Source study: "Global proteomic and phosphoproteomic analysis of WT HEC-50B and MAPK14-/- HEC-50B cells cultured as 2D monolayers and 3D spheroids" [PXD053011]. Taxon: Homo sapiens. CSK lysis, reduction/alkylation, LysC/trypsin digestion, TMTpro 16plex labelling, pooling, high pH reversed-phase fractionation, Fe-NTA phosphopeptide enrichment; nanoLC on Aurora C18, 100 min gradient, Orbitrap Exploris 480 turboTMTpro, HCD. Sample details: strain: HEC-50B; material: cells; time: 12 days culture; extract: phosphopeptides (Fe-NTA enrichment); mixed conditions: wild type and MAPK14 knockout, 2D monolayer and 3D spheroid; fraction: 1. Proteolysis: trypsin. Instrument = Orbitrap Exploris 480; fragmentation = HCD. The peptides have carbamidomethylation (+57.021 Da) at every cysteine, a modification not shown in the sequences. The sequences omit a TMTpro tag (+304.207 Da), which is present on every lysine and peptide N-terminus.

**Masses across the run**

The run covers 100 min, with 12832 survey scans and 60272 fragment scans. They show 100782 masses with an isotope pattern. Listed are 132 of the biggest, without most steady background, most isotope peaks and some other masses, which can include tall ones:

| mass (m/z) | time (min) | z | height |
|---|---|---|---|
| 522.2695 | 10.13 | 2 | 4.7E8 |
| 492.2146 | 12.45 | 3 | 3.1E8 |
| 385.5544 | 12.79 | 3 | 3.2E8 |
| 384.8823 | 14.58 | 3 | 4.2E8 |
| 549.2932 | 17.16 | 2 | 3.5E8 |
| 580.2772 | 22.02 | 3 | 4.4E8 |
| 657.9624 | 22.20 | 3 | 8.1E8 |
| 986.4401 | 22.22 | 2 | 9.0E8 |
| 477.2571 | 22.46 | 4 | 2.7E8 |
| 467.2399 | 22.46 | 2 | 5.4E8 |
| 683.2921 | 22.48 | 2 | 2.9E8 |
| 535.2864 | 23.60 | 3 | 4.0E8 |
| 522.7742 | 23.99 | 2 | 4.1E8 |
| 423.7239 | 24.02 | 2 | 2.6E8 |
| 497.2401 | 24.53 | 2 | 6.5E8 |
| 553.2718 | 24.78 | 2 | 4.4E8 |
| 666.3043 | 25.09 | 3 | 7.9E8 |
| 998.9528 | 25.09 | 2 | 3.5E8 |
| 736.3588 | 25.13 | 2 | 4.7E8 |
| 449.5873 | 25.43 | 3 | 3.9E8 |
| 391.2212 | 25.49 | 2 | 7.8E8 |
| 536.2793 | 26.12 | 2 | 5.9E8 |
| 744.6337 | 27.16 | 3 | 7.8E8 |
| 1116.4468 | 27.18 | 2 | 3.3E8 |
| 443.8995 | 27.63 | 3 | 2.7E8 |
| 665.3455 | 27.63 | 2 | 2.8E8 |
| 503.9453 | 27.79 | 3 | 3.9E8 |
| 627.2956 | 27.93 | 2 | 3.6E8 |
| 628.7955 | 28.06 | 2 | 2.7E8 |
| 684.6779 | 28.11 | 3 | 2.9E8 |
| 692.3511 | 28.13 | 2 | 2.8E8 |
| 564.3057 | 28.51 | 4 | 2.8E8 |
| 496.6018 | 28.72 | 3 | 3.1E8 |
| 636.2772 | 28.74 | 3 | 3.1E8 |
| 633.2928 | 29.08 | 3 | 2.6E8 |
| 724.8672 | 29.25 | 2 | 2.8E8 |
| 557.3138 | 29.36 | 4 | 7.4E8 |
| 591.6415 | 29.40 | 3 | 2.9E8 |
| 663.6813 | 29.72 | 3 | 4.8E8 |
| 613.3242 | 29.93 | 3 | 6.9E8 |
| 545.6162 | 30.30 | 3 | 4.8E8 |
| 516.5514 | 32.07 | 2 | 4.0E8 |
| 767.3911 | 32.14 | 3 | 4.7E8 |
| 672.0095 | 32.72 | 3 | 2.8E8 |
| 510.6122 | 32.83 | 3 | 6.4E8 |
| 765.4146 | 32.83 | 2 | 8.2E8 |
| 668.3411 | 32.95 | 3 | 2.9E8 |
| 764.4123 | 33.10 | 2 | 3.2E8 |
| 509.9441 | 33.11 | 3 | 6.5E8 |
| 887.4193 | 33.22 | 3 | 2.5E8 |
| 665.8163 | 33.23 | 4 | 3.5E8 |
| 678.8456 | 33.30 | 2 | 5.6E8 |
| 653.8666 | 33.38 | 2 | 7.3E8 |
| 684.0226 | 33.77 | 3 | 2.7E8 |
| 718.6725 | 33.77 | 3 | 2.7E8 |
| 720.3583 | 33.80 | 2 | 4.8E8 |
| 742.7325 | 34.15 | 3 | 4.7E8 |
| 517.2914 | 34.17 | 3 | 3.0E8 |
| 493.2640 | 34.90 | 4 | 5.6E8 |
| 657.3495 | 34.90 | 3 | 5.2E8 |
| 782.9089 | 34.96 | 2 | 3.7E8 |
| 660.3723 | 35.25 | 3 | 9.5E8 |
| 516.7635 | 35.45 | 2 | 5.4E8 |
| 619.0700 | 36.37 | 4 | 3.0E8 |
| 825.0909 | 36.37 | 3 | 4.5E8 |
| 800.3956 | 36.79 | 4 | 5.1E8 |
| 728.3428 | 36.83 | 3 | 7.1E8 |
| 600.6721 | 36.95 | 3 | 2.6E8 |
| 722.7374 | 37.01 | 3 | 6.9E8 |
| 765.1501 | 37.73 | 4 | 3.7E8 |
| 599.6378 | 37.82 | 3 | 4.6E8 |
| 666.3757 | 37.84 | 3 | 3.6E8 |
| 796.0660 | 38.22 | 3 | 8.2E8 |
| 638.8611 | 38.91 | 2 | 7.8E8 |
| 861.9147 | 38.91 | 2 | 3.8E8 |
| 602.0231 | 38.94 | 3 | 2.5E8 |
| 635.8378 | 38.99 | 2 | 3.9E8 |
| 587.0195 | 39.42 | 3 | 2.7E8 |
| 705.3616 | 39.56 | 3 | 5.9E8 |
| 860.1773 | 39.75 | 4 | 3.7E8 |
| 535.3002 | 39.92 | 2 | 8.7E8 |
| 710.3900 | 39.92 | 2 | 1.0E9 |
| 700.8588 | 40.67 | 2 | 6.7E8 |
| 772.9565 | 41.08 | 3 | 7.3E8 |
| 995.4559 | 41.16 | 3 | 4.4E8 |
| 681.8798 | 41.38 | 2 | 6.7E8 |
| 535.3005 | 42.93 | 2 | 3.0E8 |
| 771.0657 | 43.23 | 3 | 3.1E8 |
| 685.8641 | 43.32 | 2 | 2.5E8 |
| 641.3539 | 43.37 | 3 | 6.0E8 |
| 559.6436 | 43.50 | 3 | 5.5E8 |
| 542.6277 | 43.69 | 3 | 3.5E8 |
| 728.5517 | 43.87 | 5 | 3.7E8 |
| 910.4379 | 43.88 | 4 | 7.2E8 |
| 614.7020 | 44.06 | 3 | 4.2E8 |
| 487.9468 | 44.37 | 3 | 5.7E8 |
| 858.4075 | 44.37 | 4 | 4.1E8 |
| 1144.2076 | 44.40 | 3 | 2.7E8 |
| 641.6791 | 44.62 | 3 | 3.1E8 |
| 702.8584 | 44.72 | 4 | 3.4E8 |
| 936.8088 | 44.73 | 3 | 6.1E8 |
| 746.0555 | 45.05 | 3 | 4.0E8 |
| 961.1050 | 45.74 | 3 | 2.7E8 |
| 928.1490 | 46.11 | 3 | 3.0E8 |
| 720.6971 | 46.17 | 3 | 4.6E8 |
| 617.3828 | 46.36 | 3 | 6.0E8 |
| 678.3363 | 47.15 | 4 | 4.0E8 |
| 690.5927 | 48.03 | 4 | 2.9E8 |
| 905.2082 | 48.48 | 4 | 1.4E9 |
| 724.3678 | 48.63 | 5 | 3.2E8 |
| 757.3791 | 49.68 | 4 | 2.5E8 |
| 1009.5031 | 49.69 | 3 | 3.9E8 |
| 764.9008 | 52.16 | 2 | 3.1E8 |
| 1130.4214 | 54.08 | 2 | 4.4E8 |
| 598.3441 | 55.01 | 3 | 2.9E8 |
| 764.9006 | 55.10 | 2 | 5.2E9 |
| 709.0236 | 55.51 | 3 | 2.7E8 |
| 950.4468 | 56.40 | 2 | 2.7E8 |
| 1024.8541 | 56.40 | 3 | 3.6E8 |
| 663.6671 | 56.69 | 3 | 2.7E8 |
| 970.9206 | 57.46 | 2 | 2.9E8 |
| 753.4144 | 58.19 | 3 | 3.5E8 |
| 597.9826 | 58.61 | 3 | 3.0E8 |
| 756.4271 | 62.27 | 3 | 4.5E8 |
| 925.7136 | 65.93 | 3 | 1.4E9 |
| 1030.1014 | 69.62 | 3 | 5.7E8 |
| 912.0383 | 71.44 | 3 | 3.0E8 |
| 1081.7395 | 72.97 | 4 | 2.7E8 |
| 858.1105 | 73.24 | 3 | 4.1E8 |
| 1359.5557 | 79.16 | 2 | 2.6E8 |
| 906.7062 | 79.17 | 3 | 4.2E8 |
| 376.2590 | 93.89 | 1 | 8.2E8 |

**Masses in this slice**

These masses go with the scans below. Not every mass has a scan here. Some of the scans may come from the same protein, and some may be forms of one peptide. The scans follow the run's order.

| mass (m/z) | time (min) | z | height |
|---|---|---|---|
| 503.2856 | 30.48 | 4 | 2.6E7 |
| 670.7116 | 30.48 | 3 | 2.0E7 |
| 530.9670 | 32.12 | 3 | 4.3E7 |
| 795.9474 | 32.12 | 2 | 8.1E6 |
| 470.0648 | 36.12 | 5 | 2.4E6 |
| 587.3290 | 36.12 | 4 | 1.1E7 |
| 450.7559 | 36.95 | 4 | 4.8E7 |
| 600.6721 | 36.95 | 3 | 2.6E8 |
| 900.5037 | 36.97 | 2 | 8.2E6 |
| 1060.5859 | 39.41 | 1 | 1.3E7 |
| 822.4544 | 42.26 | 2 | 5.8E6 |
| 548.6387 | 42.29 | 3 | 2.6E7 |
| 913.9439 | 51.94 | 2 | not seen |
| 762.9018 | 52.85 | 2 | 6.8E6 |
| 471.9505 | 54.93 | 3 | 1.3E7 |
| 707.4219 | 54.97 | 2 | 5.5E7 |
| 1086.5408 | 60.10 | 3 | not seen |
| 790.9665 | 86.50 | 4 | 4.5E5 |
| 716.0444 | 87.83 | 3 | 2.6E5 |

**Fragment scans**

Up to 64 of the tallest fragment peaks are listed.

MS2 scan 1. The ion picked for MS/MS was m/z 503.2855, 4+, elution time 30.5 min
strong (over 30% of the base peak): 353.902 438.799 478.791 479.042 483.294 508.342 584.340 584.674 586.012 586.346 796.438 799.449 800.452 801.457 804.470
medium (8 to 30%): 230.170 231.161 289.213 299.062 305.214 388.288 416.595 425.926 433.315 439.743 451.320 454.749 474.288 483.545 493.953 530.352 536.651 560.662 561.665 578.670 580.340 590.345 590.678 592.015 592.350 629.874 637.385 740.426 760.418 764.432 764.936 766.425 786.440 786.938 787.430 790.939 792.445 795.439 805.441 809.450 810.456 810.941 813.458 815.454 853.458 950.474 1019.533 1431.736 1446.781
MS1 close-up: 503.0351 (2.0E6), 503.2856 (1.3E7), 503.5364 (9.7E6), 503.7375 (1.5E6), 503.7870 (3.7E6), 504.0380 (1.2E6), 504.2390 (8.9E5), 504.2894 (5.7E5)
Putative IDs:
1) RKPS[Phospho]SEEGK, 95%
Fragment assignments: y1 451.32, y2 508.34, y3 637.39, y4 766.43, y5 853.46, b1^2 231.16, y7-H3PO4 1019.53, b2-NH3^2 438.80, b4-H3PO4^2 530.35, parent-H3PO4^4 478.79, whole tag 305.21, parent-H3PO4^4 iso1 479.04

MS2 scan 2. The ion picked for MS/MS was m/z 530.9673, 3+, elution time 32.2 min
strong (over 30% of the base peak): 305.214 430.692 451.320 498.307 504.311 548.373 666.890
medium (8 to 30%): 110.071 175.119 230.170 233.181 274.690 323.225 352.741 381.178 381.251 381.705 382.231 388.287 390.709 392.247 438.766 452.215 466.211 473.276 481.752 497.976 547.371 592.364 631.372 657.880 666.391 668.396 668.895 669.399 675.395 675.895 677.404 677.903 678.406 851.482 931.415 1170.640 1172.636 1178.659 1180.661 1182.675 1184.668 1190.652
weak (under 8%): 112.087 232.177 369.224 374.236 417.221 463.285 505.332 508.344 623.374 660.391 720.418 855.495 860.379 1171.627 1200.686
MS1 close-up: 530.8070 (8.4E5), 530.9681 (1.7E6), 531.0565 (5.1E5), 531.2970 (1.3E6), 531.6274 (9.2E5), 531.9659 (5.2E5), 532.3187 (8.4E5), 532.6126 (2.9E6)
Putative IDs:
1) SLSQRS[Phospho]PK, 99%
Fragment assignments: y1 451.32, y2 548.37, y2^2 274.69, b1 392.25, b2 505.33, b3 592.36, b4 720.42, b5^2 438.77, b6-H3PO4^2 473.28, parent-H3PO4^3 498.31, imm(R-NH3) 112.09, whole tag 305.21

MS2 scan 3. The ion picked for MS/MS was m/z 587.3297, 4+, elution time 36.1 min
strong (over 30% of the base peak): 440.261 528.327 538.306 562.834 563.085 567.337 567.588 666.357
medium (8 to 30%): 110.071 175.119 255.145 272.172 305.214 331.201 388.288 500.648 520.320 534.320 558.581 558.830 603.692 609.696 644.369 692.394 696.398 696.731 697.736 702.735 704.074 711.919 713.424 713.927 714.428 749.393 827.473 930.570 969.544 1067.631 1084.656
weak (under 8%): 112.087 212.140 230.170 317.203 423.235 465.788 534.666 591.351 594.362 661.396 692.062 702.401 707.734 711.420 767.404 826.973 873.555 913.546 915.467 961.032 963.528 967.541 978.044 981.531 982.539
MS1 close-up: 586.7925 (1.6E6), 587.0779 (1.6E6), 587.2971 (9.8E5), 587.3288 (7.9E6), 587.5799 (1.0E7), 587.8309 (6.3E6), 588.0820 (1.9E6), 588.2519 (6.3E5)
Putative IDs:
1) RAEVLGHKT[Phospho]PEPAPR, 99%
Fragment assignments: y1 175.12, y2 272.17, y4 440.26, y6 666.36, b3 661.40, b3^2 331.20, b5 873.56, b6 930.57, b6^2 465.79, b7 1067.63, b7^2 534.32, b8^3 500.65, y2-NH3 255.15, y4-NH3 423.24, y7-H3PO4 749.39, y8-H3PO4^2 591.35, b3-NH3 644.37, b6-NH3 913.55, parent-H3PO4^4 562.83, imm(H) 110.07, imm(R-NH3) 112.09, whole tag 305.21, parent-H3PO4^4 iso1 563.09

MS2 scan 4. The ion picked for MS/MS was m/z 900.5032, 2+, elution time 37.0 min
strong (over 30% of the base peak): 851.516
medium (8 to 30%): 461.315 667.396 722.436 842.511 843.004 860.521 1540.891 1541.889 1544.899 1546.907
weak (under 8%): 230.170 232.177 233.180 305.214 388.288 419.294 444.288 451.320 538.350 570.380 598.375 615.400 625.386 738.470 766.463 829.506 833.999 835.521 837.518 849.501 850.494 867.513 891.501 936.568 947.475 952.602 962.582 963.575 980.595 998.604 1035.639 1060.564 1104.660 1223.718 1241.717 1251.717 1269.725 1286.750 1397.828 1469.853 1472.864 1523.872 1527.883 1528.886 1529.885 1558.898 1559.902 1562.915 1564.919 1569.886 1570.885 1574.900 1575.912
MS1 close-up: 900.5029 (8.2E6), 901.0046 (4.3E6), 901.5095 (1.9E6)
Putative IDs:
1) RHS[Phospho]VTLPSSK, 99%
Fragment assignments: y1 451.32, y2 538.35, y3 625.39, y4 722.44, y5 835.52, y6 936.57, y7 1035.64, b1 461.32, b2 598.38, y8-H3PO4 1104.66, y9-H3PO4 1241.72, b3-H3PO4 667.40, b4-H3PO4 766.46, b5-H3PO4 867.51, b5-H2O 947.48, b6-H3PO4 980.60, b6-H2O 1060.56, b9-H3PO4 1251.72, a2 570.38, parent-H3PO4^2 851.52, parent-H2O^2 891.50, whole tag 305.21

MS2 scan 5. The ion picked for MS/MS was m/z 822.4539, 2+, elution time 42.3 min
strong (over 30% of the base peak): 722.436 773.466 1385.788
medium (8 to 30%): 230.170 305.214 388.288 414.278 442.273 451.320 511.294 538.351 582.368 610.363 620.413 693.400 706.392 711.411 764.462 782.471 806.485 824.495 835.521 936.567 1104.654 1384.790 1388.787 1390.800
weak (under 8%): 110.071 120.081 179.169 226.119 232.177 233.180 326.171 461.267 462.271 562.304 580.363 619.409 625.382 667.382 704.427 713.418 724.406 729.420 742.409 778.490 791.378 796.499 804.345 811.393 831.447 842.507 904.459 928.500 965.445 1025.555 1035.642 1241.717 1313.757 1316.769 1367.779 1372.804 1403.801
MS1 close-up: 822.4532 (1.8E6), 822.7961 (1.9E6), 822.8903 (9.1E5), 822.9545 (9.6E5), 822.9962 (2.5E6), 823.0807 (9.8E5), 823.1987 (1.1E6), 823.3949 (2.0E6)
Relative to scan 4, this peptide measures about 156.10 Da lighter. The peaks in common include scan 4's y1, y2, y3, y4, y5, y6 and y7. Moved by the same mass: scan 4's b2 to 442.27 (b1 here).
Putative IDs:
1) HS[Phospho]VTLPSSK, 99%
Fragment assignments: y1 451.32, y2 538.35, y3 625.38, y4 722.44, y5 835.52, y6 936.57, y7 1035.64, b1 442.27, y4-H2O 704.43, y8-H3PO4 1104.65, b2-H3PO4 511.29, b3-H3PO4 610.36, b4-H3PO4 711.41, b4-H2O 791.38, b5-H3PO4 824.50, b5-H2O 904.46, a1 414.28, parent-H3PO4^2 773.47, imm(H) 110.07, whole tag 305.21

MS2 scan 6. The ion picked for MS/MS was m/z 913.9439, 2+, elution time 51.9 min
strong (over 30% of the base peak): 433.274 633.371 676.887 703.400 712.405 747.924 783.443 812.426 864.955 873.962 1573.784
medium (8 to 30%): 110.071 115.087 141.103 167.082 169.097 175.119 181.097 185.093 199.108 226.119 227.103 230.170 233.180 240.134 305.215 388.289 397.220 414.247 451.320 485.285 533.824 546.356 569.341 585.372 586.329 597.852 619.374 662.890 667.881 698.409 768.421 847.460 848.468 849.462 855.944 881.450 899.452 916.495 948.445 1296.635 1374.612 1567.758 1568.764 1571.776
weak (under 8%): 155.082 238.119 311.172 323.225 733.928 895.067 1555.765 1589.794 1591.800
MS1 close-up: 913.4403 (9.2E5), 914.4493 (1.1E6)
Putative IDs:
1) QLWDS[Phospho]PETAPAAR via the M+1 peak, 90%
Fragment assignments: y1 175.12, y4 414.25, y5 485.29, y6 586.33, y8 812.43, b1 433.27, b2 546.36, b4 847.46, y4-NH3 397.22, y9-H3PO4 881.45, b5-H3PO4 916.50, whole tag 305.22, b4 iso1 848.47

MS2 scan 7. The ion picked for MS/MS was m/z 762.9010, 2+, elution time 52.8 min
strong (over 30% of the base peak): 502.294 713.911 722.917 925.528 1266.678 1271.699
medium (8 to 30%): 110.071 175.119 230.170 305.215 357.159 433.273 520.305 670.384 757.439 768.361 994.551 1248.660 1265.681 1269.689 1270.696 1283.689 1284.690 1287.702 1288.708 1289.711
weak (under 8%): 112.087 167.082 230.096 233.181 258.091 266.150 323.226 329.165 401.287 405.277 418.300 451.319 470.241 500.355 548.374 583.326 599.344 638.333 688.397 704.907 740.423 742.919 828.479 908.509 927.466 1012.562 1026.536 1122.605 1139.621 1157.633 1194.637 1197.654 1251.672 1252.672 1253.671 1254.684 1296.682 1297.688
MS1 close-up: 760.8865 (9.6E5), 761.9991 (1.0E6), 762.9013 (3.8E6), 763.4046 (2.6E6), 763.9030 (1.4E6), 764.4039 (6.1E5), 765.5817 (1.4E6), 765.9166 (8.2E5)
Putative IDs:
1) QS[Phospho]PAPCVLLR, 99%
Fragment assignments: y1 175.12, y3 401.29, y4 500.36, y6 757.44, y7 828.48, y8 925.53, b1 433.27, b4 768.36, y8-NH3 908.51, y9-H3PO4 994.55, b2-H3PO4 502.29, b3-H3PO4 599.34, b4-H3PO4 670.38, b6-H3PO4 927.47, b7-H3PO4 1026.54, b8-H3PO4 1139.62, a1 405.28, parent-H3PO4^2 713.91, int PC-CO 230.10, int PC 258.09, int PAP 266.15, int PCV 357.16, int PCVL 470.24, int PCVLL 583.33, int PAPCVL 638.33, imm(R-NH3) 112.09, whole tag 305.22

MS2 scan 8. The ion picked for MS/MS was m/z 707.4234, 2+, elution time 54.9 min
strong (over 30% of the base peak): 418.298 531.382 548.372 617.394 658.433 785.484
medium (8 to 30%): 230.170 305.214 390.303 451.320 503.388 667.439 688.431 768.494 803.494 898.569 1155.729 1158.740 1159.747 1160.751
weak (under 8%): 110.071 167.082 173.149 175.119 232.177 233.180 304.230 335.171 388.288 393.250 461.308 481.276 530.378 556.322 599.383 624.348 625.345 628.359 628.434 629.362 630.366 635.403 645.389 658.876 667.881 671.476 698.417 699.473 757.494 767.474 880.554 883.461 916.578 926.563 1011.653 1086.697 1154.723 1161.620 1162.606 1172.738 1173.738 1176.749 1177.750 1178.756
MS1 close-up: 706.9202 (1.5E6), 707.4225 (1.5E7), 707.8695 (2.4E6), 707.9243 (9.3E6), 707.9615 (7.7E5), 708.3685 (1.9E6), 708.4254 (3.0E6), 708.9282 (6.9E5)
Putative IDs:
1) LIPAS[Phospho]PK, 99%
Fragment assignments: y1 451.32, y2 548.37, y5 883.46, b1 418.30, b2 531.38, b3 628.43, b4 699.47, y3-H3PO4 617.39, y4-H3PO4 688.43, y5-H3PO4 785.48, y5-H3PO4^2 393.25, y6-H3PO4 898.57, b5-H3PO4 768.49, a1 390.30, a2 503.39, a4 671.48, parent-H3PO4^2 658.43, parent-H2O^2 698.42, whole tag 305.21

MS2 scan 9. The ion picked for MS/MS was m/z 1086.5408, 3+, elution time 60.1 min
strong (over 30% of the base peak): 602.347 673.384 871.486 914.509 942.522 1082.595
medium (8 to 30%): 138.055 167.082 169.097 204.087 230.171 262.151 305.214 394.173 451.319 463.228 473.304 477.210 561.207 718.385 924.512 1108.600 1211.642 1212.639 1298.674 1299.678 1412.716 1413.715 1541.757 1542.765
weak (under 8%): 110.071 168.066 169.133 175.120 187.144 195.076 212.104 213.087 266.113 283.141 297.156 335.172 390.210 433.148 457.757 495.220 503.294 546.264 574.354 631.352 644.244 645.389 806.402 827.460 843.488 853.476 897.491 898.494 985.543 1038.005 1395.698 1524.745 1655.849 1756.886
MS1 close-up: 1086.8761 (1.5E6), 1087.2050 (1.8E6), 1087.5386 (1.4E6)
Putative IDs:
1) PAEAPTAPS[Phospho]PAQTLENSEPAPVSQLQSR, 95%
Fragment assignments: y1 175.12, y2 262.15, y3 390.21, y4 503.29, y5 631.35, y6 718.39, y8 914.51, y8^2 457.76, y9 985.54, y10 1082.60, y11 1211.64, y12 1298.67, y13 1412.72, y14 1541.76, b2 473.30, b3 602.35, b4 673.38, b6 871.49, b7 942.52, y13-NH3 1395.70, b6-H2O 853.48, b7-H2O 924.51, b9-H3PO4 1108.60, a3 574.35, a4 645.39, a6 843.49, int AP 169.10, int PAQ 297.16, int APS[Phospho]P 433.15, int PS[Phospho]PAQ 561.21, whole tag 305.21, y11 iso1 1212.64, y12 iso1 1299.68, y13 iso1 1413.72, y14 iso1 1542.77

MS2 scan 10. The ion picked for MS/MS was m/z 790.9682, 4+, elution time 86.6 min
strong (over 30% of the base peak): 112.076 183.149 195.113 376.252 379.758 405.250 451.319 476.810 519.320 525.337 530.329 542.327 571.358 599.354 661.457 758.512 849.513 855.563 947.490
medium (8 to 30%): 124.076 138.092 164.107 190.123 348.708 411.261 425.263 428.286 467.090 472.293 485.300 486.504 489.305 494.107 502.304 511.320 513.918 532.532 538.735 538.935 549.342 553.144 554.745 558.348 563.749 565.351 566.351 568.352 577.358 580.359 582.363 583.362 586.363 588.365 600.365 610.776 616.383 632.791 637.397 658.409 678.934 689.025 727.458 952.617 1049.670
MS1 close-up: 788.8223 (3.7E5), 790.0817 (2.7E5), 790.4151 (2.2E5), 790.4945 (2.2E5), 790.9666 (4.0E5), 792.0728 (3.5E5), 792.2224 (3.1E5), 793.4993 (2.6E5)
Putative IDs:
1) APS[Phospho]PPLPLLSGVPPPPPLPPPPPIK, 90%
Fragment assignments: y1 451.32, y3 661.46, y4 758.51, y4^2 379.76, y5 855.56, y5^2 428.29, y6 952.62, y6^2 476.81, y7 1049.67, y7^2 525.34, y10^2 678.93, y11^2 727.46, b1 376.25, b6 947.49, b3-H3PO4 542.33, b6-H3PO4 849.51, int PPLP 405.25, int PLLS 411.26, int PPPPL 502.30, int PPPPPL 599.35

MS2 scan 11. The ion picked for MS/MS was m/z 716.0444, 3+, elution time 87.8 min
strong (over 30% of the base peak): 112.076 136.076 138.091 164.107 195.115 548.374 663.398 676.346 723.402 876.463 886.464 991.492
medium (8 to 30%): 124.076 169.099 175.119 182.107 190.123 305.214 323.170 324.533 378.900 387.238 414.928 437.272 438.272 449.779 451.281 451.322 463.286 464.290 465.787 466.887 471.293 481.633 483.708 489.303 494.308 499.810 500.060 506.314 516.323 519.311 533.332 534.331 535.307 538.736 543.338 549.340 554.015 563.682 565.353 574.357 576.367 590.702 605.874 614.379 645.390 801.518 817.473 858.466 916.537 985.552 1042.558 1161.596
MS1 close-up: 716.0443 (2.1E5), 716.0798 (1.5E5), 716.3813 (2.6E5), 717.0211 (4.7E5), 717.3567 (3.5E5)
Putative IDs:
1) VDFGYVGIDSILEQMR, 99%
Fragment assignments: y1 175.12, y5 676.35, y7 876.46, y8 991.49, y10 1161.60, b2 519.31, b4 723.40, b5 886.46, b7 1042.56, a5 858.47, imm(Y) 136.08, whole tag 305.21

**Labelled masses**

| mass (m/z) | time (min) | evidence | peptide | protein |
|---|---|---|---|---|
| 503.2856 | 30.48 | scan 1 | RKPS[Phospho]SEEGK | FHOD1 |
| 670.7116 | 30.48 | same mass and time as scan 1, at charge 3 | RKPS[Phospho]SEEGK | FHOD1 |
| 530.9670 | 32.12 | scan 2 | SLSQRS[Phospho]PK | SEPTIN9 |
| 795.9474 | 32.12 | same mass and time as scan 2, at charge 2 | SLSQRS[Phospho]PK | SEPTIN9 |
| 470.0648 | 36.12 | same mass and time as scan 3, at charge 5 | RAEVLGHKT[Phospho]PEPAPR | SEPTIN9 |
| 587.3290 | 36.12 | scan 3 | RAEVLGHKT[Phospho]PEPAPR | SEPTIN9 |
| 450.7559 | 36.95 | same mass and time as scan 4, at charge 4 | RHS[Phospho]VTLPSSK | ZFP36L1 |
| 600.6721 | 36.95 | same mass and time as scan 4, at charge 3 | RHS[Phospho]VTLPSSK | ZFP36L1 |
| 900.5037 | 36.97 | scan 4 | RHS[Phospho]VTLPSSK | ZFP36L1 |
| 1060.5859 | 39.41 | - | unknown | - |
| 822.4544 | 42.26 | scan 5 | HS[Phospho]VTLPSSK | ZFP36L1 |
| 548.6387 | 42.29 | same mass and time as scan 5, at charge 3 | HS[Phospho]VTLPSSK | ZFP36L1 |
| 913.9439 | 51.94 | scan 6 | QLWDS[Phospho]PETAPAAR via the M+1 peak | FHOD1 |
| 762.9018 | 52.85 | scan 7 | QS[Phospho]PAPCVLLR | FHOD1 |
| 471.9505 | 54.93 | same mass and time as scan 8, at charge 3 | LIPAS[Phospho]PK | FHOD1 |
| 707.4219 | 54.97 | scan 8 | LIPAS[Phospho]PK | FHOD1 |
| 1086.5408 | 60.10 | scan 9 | PAEAPTAPS[Phospho]PAQTLENSEPAPVSQLQSR | SEPTIN9 |
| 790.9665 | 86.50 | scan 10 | APS[Phospho]PPLPLLSGVPPPPPLPPPPPIK | FHOD1 |
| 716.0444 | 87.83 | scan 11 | VDFGYVGIDSILEQMR | SEPTIN9 |

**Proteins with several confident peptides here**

- Scans 1, 6, 7, 8 and 10: 5 peptides of FH1/FH2 domain-containing protein 1 (FHOD1, Q9Y613). These scans cover residues 354-362, 482-494, 497-506, 519-525 and 571-595 of its 1164 residues.
- Scans 2, 3, 9 and 11: 4 peptides of Septin-9 (SEPTIN9, Q9UHD8). These scans cover residues 80-87, 134-148, 195-222 and 274-289 of its 586 residues.
- Scans 4 and 5: 2 peptides of mRNA decay activator protein ZFP36L1 (ZFP36L1, Q07352). These scans cover residues 52-61 of its 338 residues.